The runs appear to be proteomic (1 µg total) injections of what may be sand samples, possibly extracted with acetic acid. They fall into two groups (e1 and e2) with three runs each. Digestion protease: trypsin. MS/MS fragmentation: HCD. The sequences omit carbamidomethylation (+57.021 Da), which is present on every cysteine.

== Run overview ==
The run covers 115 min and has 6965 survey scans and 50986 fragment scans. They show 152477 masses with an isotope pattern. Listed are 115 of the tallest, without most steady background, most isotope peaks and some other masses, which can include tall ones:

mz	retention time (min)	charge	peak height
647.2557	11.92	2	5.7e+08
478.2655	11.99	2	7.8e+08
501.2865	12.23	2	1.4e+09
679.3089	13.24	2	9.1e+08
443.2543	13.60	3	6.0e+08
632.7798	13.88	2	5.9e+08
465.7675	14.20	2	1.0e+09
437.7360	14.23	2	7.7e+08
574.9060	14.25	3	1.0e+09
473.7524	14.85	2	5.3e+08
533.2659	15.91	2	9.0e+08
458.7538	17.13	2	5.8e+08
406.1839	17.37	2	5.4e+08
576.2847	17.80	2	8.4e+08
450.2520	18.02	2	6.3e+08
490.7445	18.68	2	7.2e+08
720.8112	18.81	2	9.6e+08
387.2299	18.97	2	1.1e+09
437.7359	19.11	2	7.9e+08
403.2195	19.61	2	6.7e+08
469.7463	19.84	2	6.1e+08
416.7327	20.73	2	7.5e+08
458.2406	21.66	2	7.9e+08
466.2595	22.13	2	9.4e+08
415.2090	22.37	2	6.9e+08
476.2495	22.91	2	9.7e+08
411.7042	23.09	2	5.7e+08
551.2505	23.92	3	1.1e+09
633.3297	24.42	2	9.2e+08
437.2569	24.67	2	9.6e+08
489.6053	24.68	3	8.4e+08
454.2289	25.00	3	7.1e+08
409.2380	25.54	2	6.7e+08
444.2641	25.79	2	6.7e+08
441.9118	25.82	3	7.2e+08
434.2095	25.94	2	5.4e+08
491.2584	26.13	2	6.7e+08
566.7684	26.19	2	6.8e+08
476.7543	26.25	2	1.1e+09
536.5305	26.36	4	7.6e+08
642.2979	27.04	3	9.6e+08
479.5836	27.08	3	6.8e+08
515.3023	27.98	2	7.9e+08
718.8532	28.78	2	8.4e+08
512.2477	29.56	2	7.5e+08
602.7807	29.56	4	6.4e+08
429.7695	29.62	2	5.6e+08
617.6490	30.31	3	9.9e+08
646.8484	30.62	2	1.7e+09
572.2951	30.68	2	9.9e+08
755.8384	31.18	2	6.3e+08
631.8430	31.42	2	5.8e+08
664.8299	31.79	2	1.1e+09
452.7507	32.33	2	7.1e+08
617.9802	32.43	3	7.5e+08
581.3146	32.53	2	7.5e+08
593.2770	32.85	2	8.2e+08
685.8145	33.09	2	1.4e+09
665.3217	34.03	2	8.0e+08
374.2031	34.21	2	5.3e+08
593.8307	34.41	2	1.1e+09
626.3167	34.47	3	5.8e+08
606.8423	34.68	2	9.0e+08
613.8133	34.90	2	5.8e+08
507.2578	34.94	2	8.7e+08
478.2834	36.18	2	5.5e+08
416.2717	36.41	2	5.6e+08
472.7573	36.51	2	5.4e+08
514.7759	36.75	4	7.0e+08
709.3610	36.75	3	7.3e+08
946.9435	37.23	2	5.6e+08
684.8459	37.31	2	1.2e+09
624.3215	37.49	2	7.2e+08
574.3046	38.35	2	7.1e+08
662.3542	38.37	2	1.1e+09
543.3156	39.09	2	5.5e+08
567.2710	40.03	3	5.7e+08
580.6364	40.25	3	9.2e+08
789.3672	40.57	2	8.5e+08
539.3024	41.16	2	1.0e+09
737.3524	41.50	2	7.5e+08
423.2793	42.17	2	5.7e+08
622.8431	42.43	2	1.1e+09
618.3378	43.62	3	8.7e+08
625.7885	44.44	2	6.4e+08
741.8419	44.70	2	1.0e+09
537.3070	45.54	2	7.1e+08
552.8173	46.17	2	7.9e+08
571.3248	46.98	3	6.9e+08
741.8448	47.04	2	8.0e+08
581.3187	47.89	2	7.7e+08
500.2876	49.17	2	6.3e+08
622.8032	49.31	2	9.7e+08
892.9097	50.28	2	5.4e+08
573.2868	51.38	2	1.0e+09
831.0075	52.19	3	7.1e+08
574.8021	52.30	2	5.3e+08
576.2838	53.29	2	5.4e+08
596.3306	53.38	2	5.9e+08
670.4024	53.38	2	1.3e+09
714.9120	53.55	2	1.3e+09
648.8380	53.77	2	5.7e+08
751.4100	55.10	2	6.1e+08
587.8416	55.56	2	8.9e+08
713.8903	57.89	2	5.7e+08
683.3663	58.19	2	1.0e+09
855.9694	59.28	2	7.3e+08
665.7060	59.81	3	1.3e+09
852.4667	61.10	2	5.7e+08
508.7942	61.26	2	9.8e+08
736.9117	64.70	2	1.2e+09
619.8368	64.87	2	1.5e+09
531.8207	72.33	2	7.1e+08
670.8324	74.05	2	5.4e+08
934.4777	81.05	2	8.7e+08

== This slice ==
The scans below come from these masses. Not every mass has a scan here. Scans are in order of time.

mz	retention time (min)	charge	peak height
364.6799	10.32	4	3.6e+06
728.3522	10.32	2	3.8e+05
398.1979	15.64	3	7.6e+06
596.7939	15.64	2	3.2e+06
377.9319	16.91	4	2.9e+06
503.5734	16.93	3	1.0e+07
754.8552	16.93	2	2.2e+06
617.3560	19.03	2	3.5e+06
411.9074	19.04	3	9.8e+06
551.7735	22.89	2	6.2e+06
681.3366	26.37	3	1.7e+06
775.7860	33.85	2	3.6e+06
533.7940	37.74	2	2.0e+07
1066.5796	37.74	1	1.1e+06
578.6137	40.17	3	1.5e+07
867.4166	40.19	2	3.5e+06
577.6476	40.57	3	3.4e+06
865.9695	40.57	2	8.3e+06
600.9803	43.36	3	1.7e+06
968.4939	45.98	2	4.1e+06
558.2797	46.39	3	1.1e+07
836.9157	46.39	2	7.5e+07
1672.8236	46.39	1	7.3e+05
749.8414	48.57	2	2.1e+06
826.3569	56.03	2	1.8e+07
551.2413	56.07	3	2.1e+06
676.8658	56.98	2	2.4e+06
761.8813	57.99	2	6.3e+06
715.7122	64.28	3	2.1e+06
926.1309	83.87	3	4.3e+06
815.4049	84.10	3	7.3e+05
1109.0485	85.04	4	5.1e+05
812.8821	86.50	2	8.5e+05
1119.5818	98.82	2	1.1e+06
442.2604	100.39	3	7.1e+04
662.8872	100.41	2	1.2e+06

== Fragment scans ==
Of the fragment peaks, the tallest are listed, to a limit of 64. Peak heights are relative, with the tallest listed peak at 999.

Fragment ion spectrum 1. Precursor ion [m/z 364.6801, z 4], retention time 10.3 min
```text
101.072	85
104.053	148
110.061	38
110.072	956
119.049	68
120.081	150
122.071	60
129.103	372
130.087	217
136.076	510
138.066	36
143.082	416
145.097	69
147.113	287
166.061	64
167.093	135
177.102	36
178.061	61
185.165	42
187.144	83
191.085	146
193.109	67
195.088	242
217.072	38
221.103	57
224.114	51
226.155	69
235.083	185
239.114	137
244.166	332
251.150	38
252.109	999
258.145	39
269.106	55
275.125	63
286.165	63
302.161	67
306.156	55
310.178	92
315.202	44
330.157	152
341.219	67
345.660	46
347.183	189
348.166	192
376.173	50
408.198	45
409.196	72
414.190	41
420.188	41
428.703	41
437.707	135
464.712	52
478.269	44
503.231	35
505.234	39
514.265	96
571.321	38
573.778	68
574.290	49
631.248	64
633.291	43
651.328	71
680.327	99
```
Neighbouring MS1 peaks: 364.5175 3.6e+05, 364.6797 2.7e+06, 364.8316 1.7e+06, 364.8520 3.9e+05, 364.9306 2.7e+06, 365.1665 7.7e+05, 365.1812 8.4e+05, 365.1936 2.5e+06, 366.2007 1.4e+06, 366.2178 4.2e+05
Call: ATHHMVQHGFYK
Reliability: 0.90
Also possible: none
Marked peaks: 101.072 [immonium Q], 104.053 [immonium M], 110.072 [immonium H], 120.081 [immonium F], 129.103 [y1-H2O], 130.087 [y1-NH3], 136.076 [immonium Y], 145.097 [a2], 147.113 [y1], 310.178 [y2], 330.157 [b6-H2O(2+)], 376.173 [THH internal], 505.234 [HHMV internal], 514.265 [y4], 573.778 [b10(2+)], 651.328 [y5]

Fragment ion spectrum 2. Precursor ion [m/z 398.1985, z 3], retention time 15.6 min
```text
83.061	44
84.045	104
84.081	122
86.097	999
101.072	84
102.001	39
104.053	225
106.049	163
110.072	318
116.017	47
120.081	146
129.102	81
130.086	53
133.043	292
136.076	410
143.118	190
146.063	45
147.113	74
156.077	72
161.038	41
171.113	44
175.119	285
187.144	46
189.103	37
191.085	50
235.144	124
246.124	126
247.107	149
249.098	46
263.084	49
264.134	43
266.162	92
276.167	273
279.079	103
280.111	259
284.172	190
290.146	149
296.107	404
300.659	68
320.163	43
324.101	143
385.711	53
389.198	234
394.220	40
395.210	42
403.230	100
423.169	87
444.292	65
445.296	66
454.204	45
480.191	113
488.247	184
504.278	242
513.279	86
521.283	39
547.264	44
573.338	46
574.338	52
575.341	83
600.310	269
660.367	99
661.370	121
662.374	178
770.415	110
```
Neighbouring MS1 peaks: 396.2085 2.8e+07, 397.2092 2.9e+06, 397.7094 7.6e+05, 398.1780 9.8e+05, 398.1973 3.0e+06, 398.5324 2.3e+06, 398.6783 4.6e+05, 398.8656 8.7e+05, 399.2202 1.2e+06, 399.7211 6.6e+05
Call: CYVGISTQHK
Reliability: 0.99
Also possible: none
Marked peaks: 84.045 [immonium Q-NH3], 84.081 [immonium K-NH3], 86.097 [immonium L/I], 101.072 [immonium Q], 110.072 [immonium H], 129.102 [y1-H2O], 130.086 [y1-NH3], 133.043 [a1], 136.076 [immonium Y], 143.118 [GI-CO internal], 147.113 [y1], 171.113 [GI internal], 266.162 [y2-H2O], 284.172 [y2], 296.107 [a2], 300.659 [y5(2+)], 320.163 [YVG internal], 324.101 [b2], 385.711 [y7(2+)], 394.220 [y3-H2O], 423.169 [b3], 454.204 [STQH internal], 480.191 [b4], 513.279 [y4], 600.310 [y5], 770.415 [y7]

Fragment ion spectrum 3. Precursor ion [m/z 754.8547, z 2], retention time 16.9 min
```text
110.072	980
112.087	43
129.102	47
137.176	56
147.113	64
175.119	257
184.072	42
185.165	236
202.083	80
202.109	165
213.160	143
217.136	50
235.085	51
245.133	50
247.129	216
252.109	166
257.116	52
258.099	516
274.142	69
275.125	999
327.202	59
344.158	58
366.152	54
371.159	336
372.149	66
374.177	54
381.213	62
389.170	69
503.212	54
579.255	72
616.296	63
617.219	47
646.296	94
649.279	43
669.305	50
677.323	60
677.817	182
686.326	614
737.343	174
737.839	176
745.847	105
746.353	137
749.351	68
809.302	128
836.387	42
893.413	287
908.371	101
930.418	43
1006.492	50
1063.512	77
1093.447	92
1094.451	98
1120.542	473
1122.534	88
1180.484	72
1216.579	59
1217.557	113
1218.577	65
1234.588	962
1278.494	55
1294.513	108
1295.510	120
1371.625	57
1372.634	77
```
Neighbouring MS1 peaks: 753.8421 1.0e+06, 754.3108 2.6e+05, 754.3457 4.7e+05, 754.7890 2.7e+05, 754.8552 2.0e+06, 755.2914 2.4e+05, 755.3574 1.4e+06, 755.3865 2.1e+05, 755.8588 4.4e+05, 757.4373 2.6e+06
Call: HHNGGIGSGISMGER
Reliability: 0.99
Also possible: none
Marked peaks: 110.072 [immonium H], 112.087 [immonium R-NH3], 175.119 [y1], 184.072 [GSG-H2O internal], 202.083 [GSG internal], 247.129 [a2], 252.109 [HN internal], 257.116 [b2-H2O], 275.125 [b2], 344.158 [y3-NH3], 366.152 [HNGG internal], 371.159 [b3-H2O], 389.170 [b3], 503.212 [b5], 579.255 [y5], 616.296 [b6], 677.323 [y14-H2O(2+)], 677.817 [y14-NH3(2+)], 686.326 [y14(2+)], 745.847 [precursor-H2O(2+)], 746.353 [precursor-H2O(2+) M+1], 836.387 [y8], 893.413 [y9], 1006.492 [y10], 1063.512 [y11], 1120.542 [y12], 1216.579 [y13-H2O], 1217.557 [y13-NH3], 1234.588 [y13]

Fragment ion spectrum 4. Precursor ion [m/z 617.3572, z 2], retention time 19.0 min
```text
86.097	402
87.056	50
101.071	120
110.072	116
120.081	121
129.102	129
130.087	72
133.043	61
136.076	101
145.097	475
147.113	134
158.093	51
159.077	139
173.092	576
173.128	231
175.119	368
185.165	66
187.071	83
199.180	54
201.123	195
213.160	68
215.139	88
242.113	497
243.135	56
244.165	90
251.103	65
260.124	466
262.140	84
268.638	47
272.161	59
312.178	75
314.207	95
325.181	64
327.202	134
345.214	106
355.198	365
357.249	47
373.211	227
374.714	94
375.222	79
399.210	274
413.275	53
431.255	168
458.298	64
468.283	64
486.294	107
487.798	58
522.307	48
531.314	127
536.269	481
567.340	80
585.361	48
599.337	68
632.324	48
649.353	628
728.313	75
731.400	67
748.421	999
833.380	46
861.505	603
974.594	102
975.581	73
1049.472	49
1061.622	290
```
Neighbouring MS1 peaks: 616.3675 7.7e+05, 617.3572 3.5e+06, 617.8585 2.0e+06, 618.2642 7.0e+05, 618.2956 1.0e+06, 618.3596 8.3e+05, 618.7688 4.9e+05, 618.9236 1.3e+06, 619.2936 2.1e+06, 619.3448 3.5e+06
Call: TASLIVLHSHR
Reliability: 0.99
Also possible: none
Marked peaks: 86.097 [immonium L/I], 110.072 [immonium H], 145.097 [a2], 158.093 [y1-NH3], 159.077 [AS internal], 173.092 [b2], 173.128 [SL-CO internal], 175.119 [y1], 185.165 [IV-CO internal], 201.123 [SL internal], 213.160 [IV internal], 242.113 [b3-H2O], 260.124 [b3], 272.161 [ASL internal], 312.178 [y2], 314.207 [SLI internal], 325.181 [y5(2+)], 345.214 [a4], 355.198 [b4-H2O], 373.211 [b4], 374.714 [y6(2+)], 399.210 [y3], 413.275 [SLIV internal], 431.255 [y7(2+)], 458.298 [a5], 468.283 [b5-H2O], 486.294 [b5], 487.798 [y8(2+)], 522.307 [y9-H2O(2+)], 531.314 [y9(2+)], 536.269 [y4], 585.361 [b6], 632.324 [y5-NH3], 649.353 [y5], 731.400 [y6-NH3], 748.421 [y6], 861.505 [y7], 974.594 [y8], 1061.622 [y9]

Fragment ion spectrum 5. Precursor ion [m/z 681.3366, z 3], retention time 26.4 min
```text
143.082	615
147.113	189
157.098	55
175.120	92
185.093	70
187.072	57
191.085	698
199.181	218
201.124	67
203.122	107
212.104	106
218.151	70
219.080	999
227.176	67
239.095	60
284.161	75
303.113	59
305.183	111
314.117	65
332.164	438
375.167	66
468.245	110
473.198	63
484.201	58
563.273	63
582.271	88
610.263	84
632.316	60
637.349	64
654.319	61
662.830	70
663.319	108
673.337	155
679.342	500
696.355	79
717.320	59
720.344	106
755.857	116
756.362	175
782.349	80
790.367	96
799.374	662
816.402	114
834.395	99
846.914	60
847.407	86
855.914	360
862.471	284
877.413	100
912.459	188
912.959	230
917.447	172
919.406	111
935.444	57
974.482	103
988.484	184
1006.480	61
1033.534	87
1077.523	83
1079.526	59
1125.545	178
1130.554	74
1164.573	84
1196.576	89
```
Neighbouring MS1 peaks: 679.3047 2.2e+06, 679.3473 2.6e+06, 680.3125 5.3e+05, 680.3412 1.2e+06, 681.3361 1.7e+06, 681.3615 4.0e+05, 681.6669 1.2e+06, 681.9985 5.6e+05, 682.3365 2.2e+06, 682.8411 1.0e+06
Call: SMLISADQAHATHPNYSAK
Reliability: 0.90
Also possible: none
Marked peaks: 147.113 [y1], 187.072 [AD internal], 191.085 [a2], 199.181 [LI-CO internal], 201.124 [y2-NH3], 212.104 [PN internal], 218.151 [y2], 219.080 [b2], 227.176 [LI internal], 305.183 [y3], 332.164 [b3], 375.167 [PNY internal], 468.245 [y4], 563.273 [b11(2+)], 654.319 [y12-NH3(2+)], 662.830 [y12(2+)], 679.342 [y6], 720.344 [y13(2+)], 755.857 [y14(2+)], 756.362 [y14(2+) M+1], 790.367 [y15-H2O(2+)], 799.374 [y15(2+)], 816.402 [y7], 846.914 [y16-H2O(2+)], 847.407 [y16-NH3(2+)], 855.914 [y16(2+)], 912.459 [y17(2+)], 912.959 [y17(2+) M+1], 917.447 [b9], 988.484 [y9], 1125.545 [b11], 1196.576 [y11]

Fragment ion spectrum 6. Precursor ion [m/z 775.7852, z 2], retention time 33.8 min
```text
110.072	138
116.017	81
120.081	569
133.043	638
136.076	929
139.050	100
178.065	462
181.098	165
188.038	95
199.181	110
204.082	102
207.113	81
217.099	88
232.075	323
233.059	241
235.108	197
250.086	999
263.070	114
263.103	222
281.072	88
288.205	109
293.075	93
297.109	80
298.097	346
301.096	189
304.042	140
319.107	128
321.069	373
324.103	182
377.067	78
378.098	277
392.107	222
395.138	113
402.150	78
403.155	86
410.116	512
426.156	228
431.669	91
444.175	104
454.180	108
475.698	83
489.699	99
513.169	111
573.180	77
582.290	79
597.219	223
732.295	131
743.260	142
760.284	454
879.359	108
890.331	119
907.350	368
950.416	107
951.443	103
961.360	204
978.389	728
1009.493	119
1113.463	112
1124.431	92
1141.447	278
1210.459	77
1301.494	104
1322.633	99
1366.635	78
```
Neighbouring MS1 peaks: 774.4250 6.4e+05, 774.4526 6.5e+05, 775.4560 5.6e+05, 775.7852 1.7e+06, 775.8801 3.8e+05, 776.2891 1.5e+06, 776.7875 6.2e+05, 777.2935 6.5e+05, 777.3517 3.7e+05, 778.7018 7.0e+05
Call: CHQGNYFAYCCA
Reliability: 0.99
Also possible: none
Marked peaks: 110.072 [immonium H], 120.081 [immonium F], 133.043 [a1], 136.076 [immonium Y], 207.113 [AY-CO internal], 232.075 [y2-H2O], 235.108 [AY internal], 250.086 [y2], 293.075 [CC-CO internal], 298.097 [b2], 321.069 [CC internal], 324.103 [YC internal], 392.107 [y3-H2O], 395.138 [AYC internal], 410.116 [y3], 426.156 [b3], 454.180 [b7(2+)], 489.699 [b8(2+)], 573.180 [y4], 597.219 [b5], 743.260 [b6-NH3], 760.284 [b6], 879.359 [a7], 890.331 [b7-NH3], 907.350 [b7], 961.360 [b8-NH3], 978.389 [b8], 1113.463 [a9], 1124.431 [b9-NH3], 1141.447 [b9], 1301.494 [b10]

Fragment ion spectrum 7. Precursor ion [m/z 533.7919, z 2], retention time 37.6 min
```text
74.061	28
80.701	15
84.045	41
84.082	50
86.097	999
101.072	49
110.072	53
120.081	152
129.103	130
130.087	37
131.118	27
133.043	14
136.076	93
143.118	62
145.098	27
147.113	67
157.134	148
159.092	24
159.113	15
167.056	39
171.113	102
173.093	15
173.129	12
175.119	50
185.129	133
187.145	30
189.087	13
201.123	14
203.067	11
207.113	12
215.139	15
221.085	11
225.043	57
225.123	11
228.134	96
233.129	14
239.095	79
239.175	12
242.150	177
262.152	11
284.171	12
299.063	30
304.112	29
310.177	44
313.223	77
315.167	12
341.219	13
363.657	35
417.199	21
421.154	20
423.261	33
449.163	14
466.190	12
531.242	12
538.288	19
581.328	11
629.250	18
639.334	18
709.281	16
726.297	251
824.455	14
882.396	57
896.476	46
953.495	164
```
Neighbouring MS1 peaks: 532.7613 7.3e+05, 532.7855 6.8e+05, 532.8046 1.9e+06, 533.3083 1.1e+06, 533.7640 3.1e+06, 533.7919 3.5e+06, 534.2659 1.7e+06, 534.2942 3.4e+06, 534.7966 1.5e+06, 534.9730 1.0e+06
Call: IGGLSTDLYK
Reliability: 0.99
Also possible: none
Marked peaks: 74.061 [immonium T], 84.082 [immonium K-NH3], 86.097 [immonium L/I], 129.103 [y1-H2O], 130.087 [y1-NH3], 136.076 [immonium Y], 143.118 [a2], 147.113 [y1], 171.113 [b2], 173.129 [LS-CO internal], 189.087 [ST internal], 201.123 [LS internal], 228.134 [b3], 304.112 [STD internal], 310.177 [y2], 313.223 [a4], 315.167 [GGLS internal], 341.219 [b4], 417.199 [LSTD internal], 423.261 [y3], 538.288 [y4], 639.334 [y5], 896.476 [y8], 953.495 [y9]
Likely co-fragmented peptide: ALGVPYCMR (2+, m/z 533.76): 175.119 [y1], 185.129 [b2], 242.150 [b3], 466.190 [y3], 629.250 [y4], 882.396 [y7]

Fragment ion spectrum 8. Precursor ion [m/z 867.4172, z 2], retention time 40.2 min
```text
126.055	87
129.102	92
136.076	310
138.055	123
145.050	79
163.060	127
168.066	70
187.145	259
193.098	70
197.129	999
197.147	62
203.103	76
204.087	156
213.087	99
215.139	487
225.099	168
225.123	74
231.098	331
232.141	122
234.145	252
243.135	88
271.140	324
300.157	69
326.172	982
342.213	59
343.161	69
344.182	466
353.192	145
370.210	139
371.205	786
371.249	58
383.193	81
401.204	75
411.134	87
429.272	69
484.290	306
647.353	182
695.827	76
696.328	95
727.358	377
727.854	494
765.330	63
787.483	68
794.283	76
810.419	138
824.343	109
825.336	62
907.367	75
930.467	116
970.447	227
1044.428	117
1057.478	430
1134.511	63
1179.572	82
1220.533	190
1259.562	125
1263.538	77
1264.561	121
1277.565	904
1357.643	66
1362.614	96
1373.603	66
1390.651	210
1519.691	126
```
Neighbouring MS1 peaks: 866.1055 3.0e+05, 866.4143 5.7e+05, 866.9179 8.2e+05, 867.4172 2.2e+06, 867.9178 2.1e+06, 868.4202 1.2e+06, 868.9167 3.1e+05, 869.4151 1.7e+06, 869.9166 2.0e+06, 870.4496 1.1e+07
Call: ITEIGYSCYYIHSK
Reliability: 0.99
Also possible: none
Marked peaks: 129.102 [y1-H2O], 136.076 [immonium Y], 187.145 [a2], 197.129 [b2-H2O], 203.103 [TE-CO internal], 213.087 [TE-H2O internal], 215.139 [b2], 225.099 [HS internal], 225.123 [EI-H2O internal], 231.098 [TE internal], 234.145 [y2], 243.135 [EI internal], 300.157 [EIG internal], 326.172 [b3-H2O], 344.182 [b3], 353.192 [y3-H2O], 371.205 [y3], 401.204 [TEIG internal], 411.134 [YSC internal], 484.290 [y4], 647.353 [y5], 695.827 [y11(2+)], 696.328 [y11(2+) M+1], 810.419 [y6], 970.447 [y7], 1057.478 [y8], 1220.533 [y9], 1259.562 [y10-H2O], 1277.565 [y10], 1390.651 [y11], 1519.691 [y12]

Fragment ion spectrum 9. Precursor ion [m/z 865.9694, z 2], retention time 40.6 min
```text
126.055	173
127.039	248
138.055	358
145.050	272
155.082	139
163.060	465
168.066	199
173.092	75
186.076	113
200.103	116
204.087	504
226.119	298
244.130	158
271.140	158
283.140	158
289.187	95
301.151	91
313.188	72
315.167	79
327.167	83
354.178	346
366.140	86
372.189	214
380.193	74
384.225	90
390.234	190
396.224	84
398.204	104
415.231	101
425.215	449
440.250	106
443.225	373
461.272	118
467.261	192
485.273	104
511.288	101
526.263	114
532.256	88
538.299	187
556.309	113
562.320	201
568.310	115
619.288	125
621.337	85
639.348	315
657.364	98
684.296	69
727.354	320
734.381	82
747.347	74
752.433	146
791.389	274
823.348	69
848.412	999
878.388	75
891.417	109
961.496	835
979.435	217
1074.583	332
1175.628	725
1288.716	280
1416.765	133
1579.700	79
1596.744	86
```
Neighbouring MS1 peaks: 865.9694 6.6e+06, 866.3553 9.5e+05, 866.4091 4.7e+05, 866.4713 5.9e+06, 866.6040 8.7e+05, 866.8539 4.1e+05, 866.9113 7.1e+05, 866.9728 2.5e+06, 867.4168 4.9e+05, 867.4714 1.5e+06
Call: ATAAGAITIIGGGDTATAAK
Reliability: 0.99
Also possible: none
Marked peaks: 155.082 [b2-H2O], 173.092 [b2], 200.103 [AAG internal], 226.119 [b3-H2O], 244.130 [b3], 271.140 [AAGA internal], 289.187 [y3], 301.151 [TAAG internal], 313.188 [AGAI internal], 315.167 [b4], 354.178 [b5-H2O], 372.189 [b5], 390.234 [y4], 415.231 [a6], 425.215 [b6-H2O], 443.225 [b6], 461.272 [y5], 538.299 [b7-H2O], 556.309 [b7], 562.320 [y6], 639.348 [b8-H2O], 657.364 [b8], 752.433 [b9-H2O], 791.389 [y9], 848.412 [y10], 961.496 [y11], 1074.583 [y12], 1175.628 [y13], 1288.716 [y14], 1416.765 [y16]

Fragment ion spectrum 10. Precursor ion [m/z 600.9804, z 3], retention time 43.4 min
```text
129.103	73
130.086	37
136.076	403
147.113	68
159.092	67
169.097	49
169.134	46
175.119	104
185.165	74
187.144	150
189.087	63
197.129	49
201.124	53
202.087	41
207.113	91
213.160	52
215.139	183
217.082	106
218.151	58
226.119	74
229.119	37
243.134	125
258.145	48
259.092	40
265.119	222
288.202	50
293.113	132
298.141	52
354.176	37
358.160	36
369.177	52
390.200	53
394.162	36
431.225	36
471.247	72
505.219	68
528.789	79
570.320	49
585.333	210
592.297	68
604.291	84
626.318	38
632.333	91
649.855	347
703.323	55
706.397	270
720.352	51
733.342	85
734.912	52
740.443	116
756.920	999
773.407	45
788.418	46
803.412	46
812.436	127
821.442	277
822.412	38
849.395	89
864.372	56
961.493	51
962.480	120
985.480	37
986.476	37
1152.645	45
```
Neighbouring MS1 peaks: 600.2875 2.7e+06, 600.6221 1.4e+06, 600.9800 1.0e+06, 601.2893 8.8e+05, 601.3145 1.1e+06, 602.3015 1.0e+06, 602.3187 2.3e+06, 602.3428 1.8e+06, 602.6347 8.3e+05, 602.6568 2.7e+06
Call: TLGTEAAPVTNEDLLEK
Reliability: 0.60
Also possible: none
Marked peaks: 129.103 [y1-H2O], 130.086 [y1-NH3], 147.113 [y1], 187.144 [a2], 197.129 [b2-H2O], 215.139 [b2], 258.145 [y2-H2O], 626.318 [b7-H2O], 961.493 [y8]
Likely co-fragmented peptide: IVEEVPAEAMEVDGDAK (3+, m/z 601.29): 213.160 [b2], 218.151 [y2], 390.200 [y4], 471.247 [b4], 604.291 [y6], 864.372 [y8]

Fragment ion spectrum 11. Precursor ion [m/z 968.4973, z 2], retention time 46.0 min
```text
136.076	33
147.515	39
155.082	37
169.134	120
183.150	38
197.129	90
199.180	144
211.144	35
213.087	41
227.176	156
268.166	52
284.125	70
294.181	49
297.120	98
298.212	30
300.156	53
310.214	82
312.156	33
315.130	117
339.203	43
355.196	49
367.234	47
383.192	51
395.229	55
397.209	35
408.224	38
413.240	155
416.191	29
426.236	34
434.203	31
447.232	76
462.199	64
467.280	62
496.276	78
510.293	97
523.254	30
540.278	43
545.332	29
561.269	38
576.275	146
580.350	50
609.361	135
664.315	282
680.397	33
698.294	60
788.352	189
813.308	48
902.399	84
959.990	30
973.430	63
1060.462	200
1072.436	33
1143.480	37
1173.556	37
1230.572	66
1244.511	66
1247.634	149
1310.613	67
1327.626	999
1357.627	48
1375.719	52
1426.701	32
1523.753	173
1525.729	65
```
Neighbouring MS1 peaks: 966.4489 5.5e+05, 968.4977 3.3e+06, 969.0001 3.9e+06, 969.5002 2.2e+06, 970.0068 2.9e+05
Call: LLADPVPGISANPDESNAR
Reliability: 0.99
Also possible: none
Marked peaks: 155.082 [PG internal], 169.134 [PV-CO internal], 197.129 [PV internal], 199.180 [a2], 213.087 [DP internal], 227.176 [b2], 268.166 [PGI internal], 284.125 [ADP internal], 294.181 [PVP internal], 298.212 [b3], 300.156 [LAD internal], 312.156 [DPV internal], 355.196 [PGIS internal], 367.234 [VPGI internal], 383.192 [ADPV internal], 395.229 [b4-H2O], 397.209 [LADP internal], 413.240 [b4], 426.236 [PGISA internal], 447.232 [y4], 510.293 [b5], 540.278 [PGISAN internal], 576.275 [y5], 609.361 [b6], 664.315 [y13(2+)], 788.352 [y7], 902.399 [y8], 959.990 [precursor-NH3(2+)], 973.430 [y9], 1060.462 [y10], 1173.556 [y11], 1230.572 [y12], 1310.613 [y13-NH3], 1327.626 [y13], 1426.701 [y14], 1523.753 [y15]

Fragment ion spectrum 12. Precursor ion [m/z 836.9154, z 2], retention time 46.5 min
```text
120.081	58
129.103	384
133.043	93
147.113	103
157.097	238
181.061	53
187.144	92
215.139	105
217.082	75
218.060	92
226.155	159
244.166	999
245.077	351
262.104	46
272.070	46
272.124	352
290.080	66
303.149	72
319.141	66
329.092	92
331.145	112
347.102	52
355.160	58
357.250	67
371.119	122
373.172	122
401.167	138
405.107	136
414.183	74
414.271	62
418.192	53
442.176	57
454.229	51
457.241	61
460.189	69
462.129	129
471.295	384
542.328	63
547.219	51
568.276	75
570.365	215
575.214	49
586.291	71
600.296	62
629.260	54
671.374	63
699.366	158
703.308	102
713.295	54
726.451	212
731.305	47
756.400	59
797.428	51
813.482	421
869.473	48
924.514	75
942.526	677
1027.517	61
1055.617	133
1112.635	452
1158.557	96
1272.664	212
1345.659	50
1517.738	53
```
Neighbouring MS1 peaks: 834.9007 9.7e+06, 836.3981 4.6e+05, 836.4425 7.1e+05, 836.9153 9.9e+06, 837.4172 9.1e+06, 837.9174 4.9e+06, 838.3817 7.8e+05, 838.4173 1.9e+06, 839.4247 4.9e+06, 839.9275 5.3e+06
Call: GVDECGIESGVVGGIPK
Reliability: 0.99
Also possible: none
Marked peaks: 129.103 [a2], 133.043 [immonium C(cam)], 147.113 [y1], 157.097 [b2], 217.082 [ES internal], 218.060 [CG internal], 226.155 [y2-H2O], 244.166 [y2], 245.077 [DE internal], 272.070 [EC-H2O internal], 272.124 [b3], 290.080 [EC internal], 329.092 [ECG-H2O internal], 331.145 [CGI internal], 347.102 [ECG internal], 357.250 [y3], 373.172 [a4], 401.167 [b4], 405.107 [DEC internal], 414.271 [y4], 460.189 [ECGI internal], 462.129 [DECG internal], 471.295 [y5], 570.365 [y6], 703.308 [a7], 713.295 [b7-H2O], 726.451 [y8], 731.305 [b7], 813.482 [y9], 924.514 [y10-H2O], 942.526 [y10], 1055.617 [y11], 1112.635 [y12], 1272.664 [y13]

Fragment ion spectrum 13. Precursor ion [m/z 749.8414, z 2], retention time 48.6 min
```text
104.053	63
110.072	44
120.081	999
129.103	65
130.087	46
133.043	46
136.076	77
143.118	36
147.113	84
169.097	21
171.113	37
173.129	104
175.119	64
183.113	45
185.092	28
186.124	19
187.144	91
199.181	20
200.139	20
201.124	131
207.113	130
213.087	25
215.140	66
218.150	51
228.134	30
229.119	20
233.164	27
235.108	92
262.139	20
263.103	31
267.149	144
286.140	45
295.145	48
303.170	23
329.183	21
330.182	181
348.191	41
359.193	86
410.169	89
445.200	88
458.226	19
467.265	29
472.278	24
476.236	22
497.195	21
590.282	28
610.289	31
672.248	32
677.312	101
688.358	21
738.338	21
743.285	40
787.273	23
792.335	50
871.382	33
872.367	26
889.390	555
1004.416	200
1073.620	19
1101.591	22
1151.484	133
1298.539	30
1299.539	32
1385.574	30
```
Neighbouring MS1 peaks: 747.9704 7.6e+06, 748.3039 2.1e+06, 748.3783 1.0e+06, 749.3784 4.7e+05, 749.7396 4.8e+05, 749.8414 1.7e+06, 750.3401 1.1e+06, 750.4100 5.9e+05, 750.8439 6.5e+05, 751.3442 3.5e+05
Call: LSFFDPDSNEEAK
Reliability: 0.99
Also possible: none
Marked peaks: 120.081 [immonium F], 129.103 [y1-H2O], 130.087 [y1-NH3], 147.113 [y1], 173.129 [a2], 183.113 [b2-H2O], 185.092 [DP-CO internal], 200.139 [y2-H2O], 201.124 [b2], 207.113 [SF-CO internal], 213.087 [DP internal], 218.150 [y2], 235.108 [SF internal], 263.103 [FD internal], 267.149 [FF-CO internal], 295.145 [FF internal], 329.183 [y3-H2O], 330.182 [b3-H2O], 348.191 [b3], 410.169 [FFD internal], 445.200 [y8(2+)], 458.226 [y4-H2O], 476.236 [y4], 590.282 [y5], 610.289 [b5], 672.248 [PDSNEE internal], 677.312 [y6], 792.335 [y7], 871.382 [y8-H2O], 872.367 [y8-NH3], 889.390 [y8], 1004.416 [y9], 1151.484 [y10], 1298.539 [y11], 1299.539 [y11 M+1], 1385.574 [y12]

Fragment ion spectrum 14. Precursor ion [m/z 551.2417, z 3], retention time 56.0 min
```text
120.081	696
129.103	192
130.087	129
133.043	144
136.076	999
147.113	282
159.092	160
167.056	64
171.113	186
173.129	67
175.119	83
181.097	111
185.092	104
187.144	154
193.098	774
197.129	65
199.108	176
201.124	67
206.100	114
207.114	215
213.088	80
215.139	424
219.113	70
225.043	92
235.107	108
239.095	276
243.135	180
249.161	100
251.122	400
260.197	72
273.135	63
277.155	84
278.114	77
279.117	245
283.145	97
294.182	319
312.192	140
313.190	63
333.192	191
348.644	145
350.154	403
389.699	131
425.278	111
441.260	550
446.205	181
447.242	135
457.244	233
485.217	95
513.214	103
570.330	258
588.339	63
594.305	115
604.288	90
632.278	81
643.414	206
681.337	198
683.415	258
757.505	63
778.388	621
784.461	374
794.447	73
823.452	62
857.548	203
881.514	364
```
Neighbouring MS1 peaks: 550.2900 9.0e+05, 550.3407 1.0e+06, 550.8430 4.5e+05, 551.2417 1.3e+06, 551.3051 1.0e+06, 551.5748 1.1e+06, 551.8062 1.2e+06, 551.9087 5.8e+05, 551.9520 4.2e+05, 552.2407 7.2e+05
Call: MFAYNCSPSFNWK
Reliability: 0.99
Also possible: none
Marked peaks: 120.081 [immonium F], 129.103 [y1-H2O], 130.087 [y1-NH3], 133.043 [immonium C(cam)], 136.076 [immonium Y], 147.113 [y1], 159.092 [immonium W], 251.122 [a2], 279.117 [b2], 333.192 [y2], 350.154 [b3], 389.699 [y6(2+)], 446.205 [PSFN internal], 513.214 [b4], 594.305 [y4], 681.337 [y5], 778.388 [y6]
Likely co-fragmented peptide: GYPTILYFK (2+, m/z 551.31): 294.182 [y2], 457.244 [y3], 570.330 [y4], 683.415 [y5], 784.461 [y6], 881.514 [y7]

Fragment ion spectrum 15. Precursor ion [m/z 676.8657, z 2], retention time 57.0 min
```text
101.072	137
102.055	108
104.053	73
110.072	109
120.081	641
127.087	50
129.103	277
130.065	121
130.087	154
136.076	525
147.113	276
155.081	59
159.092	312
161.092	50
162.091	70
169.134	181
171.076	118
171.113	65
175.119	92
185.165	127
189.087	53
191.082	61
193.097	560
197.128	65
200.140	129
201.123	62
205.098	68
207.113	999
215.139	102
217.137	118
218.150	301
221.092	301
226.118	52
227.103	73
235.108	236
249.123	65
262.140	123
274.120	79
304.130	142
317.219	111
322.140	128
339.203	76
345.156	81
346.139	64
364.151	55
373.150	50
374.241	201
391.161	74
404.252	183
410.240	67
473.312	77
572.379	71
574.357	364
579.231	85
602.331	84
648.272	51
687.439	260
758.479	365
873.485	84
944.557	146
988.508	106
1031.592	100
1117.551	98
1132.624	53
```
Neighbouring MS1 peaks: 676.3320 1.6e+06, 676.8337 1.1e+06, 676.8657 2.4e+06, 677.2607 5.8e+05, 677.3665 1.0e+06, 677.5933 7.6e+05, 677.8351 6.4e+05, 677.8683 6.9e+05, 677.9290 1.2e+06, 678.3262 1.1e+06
Call: GYTSWAIGLSVAK
Reliability: 0.99
Also possible: none
Marked peaks: 129.103 [y1-H2O], 130.087 [y1-NH3], 136.076 [immonium Y], 147.113 [y1], 159.092 [immonium W], 161.092 [TS-CO internal], 171.076 [TS-H2O internal], 171.113 [IG internal], 189.087 [TS internal], 193.097 [a2], 200.140 [y2-H2O], 201.123 [y2-NH3], 218.150 [y2], 221.092 [b2], 274.120 [SW internal], 304.130 [b3-H2O], 317.219 [y3], 322.140 [b3], 345.156 [SWA internal], 391.161 [b4-H2O], 404.252 [y4], 574.357 [y6], 648.272 [b6-H2O], 687.439 [y7], 758.479 [y8], 944.557 [y9], 1031.592 [y10]
Likely co-fragmented peptide: SFEDWDVVGVAK (2+, m/z 676.33): 235.108 [b2], 364.151 [b3], 374.241 [y4], 473.312 [y5], 572.379 [y6], 873.485 [y8], 988.508 [y9], 1117.551 [y10]

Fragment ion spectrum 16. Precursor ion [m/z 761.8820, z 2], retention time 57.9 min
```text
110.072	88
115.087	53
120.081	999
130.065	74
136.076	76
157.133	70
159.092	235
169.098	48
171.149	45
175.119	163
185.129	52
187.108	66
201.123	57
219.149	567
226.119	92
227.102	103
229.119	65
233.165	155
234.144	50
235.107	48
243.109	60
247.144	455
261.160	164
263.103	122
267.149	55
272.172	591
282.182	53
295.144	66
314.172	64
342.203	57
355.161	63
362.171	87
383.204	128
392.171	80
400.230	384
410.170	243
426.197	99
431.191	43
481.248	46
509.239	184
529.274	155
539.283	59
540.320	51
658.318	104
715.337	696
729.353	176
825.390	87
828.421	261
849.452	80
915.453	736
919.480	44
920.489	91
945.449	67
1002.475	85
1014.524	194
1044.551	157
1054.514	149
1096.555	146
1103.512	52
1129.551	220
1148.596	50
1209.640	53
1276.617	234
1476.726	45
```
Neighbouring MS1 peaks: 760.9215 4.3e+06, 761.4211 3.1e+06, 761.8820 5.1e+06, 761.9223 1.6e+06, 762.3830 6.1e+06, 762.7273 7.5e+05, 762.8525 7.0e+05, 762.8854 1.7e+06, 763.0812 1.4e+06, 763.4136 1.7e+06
Call: VFFDVSIGEEPAGR
Reliability: 0.99
Also possible: none
Marked peaks: 120.081 [immonium F], 169.098 [PA internal], 175.119 [y1], 187.108 [VS internal], 201.123 [SI internal], 219.149 [a2], 226.119 [PAG internal], 227.102 [EP internal], 235.107 [FD-CO internal], 247.144 [b2], 263.103 [FD internal], 267.149 [FF-CO internal], 295.144 [FF internal], 355.161 [EPAG internal], 362.171 [FDV internal], 383.204 [y4-NH3], 400.230 [y4], 410.170 [FFD internal], 481.248 [a4], 509.239 [b4], 529.274 [y5], 658.318 [y6], 715.337 [y7], 828.421 [y8], 915.453 [y9], 1014.524 [y10], 1129.551 [y11], 1276.617 [y12]

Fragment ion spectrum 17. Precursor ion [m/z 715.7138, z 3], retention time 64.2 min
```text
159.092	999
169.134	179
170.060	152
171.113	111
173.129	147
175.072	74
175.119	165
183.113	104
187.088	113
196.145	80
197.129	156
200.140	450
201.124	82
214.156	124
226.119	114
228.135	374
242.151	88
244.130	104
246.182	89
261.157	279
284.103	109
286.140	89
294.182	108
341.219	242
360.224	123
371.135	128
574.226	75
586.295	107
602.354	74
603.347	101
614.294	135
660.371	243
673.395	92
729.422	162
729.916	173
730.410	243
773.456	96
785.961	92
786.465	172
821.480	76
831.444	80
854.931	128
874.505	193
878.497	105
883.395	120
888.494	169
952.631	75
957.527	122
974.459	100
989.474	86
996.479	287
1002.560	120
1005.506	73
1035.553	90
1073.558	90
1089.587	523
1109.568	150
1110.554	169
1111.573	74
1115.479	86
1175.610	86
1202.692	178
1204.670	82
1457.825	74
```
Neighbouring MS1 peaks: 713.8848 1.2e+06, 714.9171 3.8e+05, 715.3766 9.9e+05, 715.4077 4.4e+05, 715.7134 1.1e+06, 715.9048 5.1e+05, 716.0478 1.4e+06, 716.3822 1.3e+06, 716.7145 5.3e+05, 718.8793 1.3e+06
Call: DSWNALNNNYLRPILVNK via the M+1 peak
Reliability: 0.90
Also possible: none
Marked peaks: 159.092 [immonium W], 175.072 [a2], 244.130 [y2-NH3], 261.157 [y2], 360.224 [y3], 371.135 [b3-H2O], 574.226 [b5], 729.422 [y12(2+)], 785.961 [y13(2+)], 786.465 [y13(2+) M+1], 821.480 [y14(2+)], 878.497 [y15(2+)], 952.631 [y8], 1457.825 [y12]

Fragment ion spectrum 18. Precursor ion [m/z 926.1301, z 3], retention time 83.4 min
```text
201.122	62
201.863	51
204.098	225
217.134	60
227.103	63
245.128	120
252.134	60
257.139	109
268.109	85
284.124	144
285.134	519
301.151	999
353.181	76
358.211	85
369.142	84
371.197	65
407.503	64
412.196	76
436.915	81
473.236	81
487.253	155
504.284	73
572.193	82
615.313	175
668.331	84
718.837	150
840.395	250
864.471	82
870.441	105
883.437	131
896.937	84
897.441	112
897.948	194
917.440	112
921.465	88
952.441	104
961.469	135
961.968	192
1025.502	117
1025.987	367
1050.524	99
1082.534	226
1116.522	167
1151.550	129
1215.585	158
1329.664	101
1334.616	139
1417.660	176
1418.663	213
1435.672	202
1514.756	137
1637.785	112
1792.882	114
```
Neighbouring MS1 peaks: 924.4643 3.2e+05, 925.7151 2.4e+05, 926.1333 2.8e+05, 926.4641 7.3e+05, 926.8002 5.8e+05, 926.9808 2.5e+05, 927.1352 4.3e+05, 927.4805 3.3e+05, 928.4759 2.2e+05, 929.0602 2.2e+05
Call: FHPTAWSHGDVVTPFIEQLLAEPAN
Reliability: 0.90
Also possible: none
Marked peaks: 201.122 [VT internal], 204.098 [y2], 217.134 [PF-CO internal], 227.103 [EP internal], 245.128 [PF internal], 257.139 [a2], 284.124 [y3-NH3], 285.134 [b2], 301.151 [y3], 358.211 [PFI internal], 487.253 [PFIE internal], 615.313 [PFIEQ internal], 840.395 [b15(2+)], 896.937 [b16(2+)], 897.441 [b16(2+) M+1], 897.948 [b16(2+) M+2], 952.441 [b17-H2O(2+)], 961.469 [b17(2+)], 961.968 [b17(2+) M+1], 1025.502 [b18(2+)], 1334.616 [b12], 1417.660 [b13-H2O], 1418.663 [b13-H2O M+1], 1435.672 [b13], 1792.882 [b16]

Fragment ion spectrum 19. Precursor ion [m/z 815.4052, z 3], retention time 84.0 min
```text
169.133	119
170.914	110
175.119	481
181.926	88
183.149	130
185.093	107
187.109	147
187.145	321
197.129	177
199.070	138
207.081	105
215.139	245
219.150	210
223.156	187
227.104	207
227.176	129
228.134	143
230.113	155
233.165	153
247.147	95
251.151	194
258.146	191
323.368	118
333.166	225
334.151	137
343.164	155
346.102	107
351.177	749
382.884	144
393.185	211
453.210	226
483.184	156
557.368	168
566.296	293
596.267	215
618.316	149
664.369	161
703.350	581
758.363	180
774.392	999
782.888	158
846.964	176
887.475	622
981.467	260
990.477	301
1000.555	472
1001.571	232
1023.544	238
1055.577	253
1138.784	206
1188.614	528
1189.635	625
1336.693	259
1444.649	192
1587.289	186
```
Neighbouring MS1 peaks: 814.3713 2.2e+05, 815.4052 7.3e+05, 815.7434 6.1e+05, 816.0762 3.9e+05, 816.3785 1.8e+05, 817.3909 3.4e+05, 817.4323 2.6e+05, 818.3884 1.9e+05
Call: VNHIGDWGTQFGMLIAHLYDR via the M+1 peak
Reliability: 0.99
Also possible: none
Marked peaks: 175.119 [y1], 223.156 [HI-CO internal], 227.176 [LI internal], 230.113 [TQ internal], 251.151 [HI internal], 333.166 [b3-H2O], 334.151 [b3-NH3], 351.177 [b3], 453.210 [y3], 566.296 [y4], 703.350 [y5], 774.392 [y6], 887.475 [y7], 981.467 [y17-H2O(2+)], 990.477 [y17(2+)], 1000.555 [y8], 1188.614 [y10]

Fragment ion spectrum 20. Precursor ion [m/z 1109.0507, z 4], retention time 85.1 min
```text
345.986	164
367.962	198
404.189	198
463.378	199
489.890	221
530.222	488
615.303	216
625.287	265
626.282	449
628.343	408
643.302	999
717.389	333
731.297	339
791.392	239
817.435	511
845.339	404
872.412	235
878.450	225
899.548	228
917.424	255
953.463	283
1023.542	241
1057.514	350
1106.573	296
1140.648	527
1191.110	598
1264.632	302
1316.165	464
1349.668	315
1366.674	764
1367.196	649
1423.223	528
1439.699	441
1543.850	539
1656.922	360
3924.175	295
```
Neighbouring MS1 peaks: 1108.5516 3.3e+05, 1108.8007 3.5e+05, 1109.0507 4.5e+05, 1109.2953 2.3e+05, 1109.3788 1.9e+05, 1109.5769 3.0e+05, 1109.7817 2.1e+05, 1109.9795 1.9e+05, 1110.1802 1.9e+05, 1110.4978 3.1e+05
Call: ATDQNIPSGTCVENVLTSYGYDEFILSSQTPLIGTVRPCK via the M+2 peak
Reliability: 0.85
Also possible: none
Marked peaks: 404.189 [y3], 530.222 [b5], 625.287 [b6-H2O], 626.282 [b6-NH3], 643.302 [b6], 817.435 [y7], 1023.542 [y18(2+)], 1140.648 [y10], 1191.110 [y21(2+)], 1316.165 [y23(2+)], 1366.674 [y24(2+)], 1423.223 [y25(2+)], 1543.850 [y14], 1656.922 [y15]

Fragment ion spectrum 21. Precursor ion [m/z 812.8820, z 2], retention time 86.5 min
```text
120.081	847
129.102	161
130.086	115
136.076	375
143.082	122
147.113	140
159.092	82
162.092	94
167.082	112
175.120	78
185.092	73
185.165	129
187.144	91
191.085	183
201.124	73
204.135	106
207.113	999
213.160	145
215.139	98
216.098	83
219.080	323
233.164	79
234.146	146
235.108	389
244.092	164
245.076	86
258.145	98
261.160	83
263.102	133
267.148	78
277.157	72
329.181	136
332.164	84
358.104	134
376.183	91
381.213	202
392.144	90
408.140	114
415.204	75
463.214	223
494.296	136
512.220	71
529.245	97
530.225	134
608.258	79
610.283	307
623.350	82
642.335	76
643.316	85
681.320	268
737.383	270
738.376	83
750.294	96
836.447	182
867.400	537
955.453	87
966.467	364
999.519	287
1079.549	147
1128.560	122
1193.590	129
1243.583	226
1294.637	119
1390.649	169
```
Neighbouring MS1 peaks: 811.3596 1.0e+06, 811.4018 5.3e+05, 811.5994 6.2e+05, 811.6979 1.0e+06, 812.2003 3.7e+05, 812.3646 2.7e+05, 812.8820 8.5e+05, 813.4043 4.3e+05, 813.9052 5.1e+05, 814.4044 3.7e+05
Call: SFFDEYVNELFSK
Reliability: 0.99
Also possible: none
Marked peaks: 120.081 [immonium F], 129.102 [y1-H2O], 130.086 [y1-NH3], 136.076 [immonium Y], 147.113 [y1], 207.113 [a2], 216.098 [NE-CO internal], 233.164 [LF-CO internal], 234.146 [y2], 235.108 [b2], 244.092 [NE internal], 245.076 [DE internal], 261.160 [LF internal], 263.102 [FD internal], 381.213 [y3], 392.144 [FDE internal], 408.140 [DEY internal], 494.296 [y4], 737.383 [y6], 836.447 [y7], 999.519 [y8], 1128.560 [y9], 1243.583 [y10], 1390.649 [y11]
Likely co-fragmented peptide: SMLTNLVWAFSGDGK (2+, m/z 813.41): 204.135 [y2], 219.080 [b2], 332.164 [b3], 376.183 [y4], 463.214 [y5], 610.283 [y6], 681.320 [y7], 867.400 [y8], 966.467 [y9], 1079.549 [y10], 1193.590 [y11], 1294.637 [y12]

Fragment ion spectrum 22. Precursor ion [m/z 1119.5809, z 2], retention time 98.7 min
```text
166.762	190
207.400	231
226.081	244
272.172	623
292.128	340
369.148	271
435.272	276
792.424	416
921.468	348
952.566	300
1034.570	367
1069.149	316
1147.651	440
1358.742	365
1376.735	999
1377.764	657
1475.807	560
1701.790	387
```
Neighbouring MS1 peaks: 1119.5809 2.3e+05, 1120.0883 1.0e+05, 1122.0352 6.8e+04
Call: IDYQNQVQTLLEEIDFLR via the M+1 peak
Reliability: 0.90
Also possible: none
Marked peaks: 292.128 [YQ internal], 435.272 [y3], 792.424 [y6], 921.468 [y7], 1147.651 [y9], 1358.742 [y11-H2O], 1376.735 [y11], 1475.807 [y12]

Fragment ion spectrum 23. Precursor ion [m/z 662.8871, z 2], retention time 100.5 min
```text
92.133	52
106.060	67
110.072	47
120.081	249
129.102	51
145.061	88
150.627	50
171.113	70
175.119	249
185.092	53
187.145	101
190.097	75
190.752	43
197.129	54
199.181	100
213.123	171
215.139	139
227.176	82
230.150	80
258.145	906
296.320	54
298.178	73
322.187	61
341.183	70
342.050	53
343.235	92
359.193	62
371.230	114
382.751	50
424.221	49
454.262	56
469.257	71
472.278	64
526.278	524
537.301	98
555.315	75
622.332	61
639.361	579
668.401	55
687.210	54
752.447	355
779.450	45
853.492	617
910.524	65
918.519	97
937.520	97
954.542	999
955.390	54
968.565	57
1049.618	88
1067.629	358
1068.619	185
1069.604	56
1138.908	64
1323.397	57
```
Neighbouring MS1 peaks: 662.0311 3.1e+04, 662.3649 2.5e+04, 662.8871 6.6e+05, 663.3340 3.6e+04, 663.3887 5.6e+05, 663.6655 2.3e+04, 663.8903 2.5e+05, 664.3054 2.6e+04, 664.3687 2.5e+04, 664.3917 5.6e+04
Call: SGLLTTILGFFR
Reliability: 0.99
Also possible: none
Marked peaks: 120.081 [immonium F], 145.061 [b2], 171.113 [GL internal], 175.119 [y1], 187.145 [LT-CO internal], 197.129 [LT-H2O internal], 199.181 [LL-CO internal], 215.139 [LT internal], 227.176 [LL internal], 230.150 [a3], 258.145 [b3], 322.187 [y2], 343.235 [a4], 371.230 [b4], 454.262 [b5-H2O], 469.257 [y3], 472.278 [b5], 526.278 [y4], 555.315 [b6-H2O], 622.332 [y5-NH3], 639.361 [y5], 668.401 [b7-H2O], 752.447 [y6], 853.492 [y7], 937.520 [y8-NH3], 954.542 [y8], 1049.618 [y9-H2O], 1067.629 [y9]

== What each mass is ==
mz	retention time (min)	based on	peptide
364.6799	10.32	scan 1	ATHHMVQHGFYK
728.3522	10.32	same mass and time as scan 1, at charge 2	ATHHMVQHGFYK
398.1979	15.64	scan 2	CYVGISTQHK
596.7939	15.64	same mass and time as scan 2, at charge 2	CYVGISTQHK
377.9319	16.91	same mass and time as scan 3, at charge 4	HHNGGIGSGISMGER
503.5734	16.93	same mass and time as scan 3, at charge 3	HHNGGIGSGISMGER
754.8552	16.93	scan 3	HHNGGIGSGISMGER
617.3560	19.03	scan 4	TASLIVLHSHR
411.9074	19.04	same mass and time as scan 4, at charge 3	TASLIVLHSHR
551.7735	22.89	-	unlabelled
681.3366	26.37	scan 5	SMLISADQAHATHPNYSAK
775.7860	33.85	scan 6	CHQGNYFAYCCA
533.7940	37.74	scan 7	IGGLSTDLYK
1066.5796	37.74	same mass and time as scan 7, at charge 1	IGGLSTDLYK
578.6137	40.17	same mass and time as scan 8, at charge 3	ITEIGYSCYYIHSK
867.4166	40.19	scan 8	ITEIGYSCYYIHSK
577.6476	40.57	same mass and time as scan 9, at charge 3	ATAAGAITIIGGGDTATAAK
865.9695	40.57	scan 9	ATAAGAITIIGGGDTATAAK
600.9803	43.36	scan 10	TLGTEAAPVTNEDLLEK (uncertain)
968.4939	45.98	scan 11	LLADPVPGISANPDESNAR
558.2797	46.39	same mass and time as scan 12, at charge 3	GVDECGIESGVVGGIPK
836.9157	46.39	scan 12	GVDECGIESGVVGGIPK
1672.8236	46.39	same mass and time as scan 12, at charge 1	GVDECGIESGVVGGIPK
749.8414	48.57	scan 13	LSFFDPDSNEEAK
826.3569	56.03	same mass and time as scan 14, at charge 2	MFAYNCSPSFNWK
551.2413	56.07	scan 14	MFAYNCSPSFNWK
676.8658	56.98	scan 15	GYTSWAIGLSVAK
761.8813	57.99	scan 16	VFFDVSIGEEPAGR
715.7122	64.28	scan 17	DSWNALNNNYLRPILVNK via the M+1 peak
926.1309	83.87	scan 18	FHPTAWSHGDVVTPFIEQLLAEPAN
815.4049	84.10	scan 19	VNHIGDWGTQFGMLIAHLYDR via the M+1 peak
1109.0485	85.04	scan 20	ATDQNIPSGTCVENVLTSYGYDEFILSSQTPLIGTVRPCK via the M+2 peak
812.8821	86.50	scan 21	SFFDEYVNELFSK
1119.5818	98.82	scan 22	IDYQNQVQTLLEEIDFLR via the M+1 peak
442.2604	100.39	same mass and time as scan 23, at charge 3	SGLLTTILGFFR
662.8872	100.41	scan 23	SGLLTTILGFFR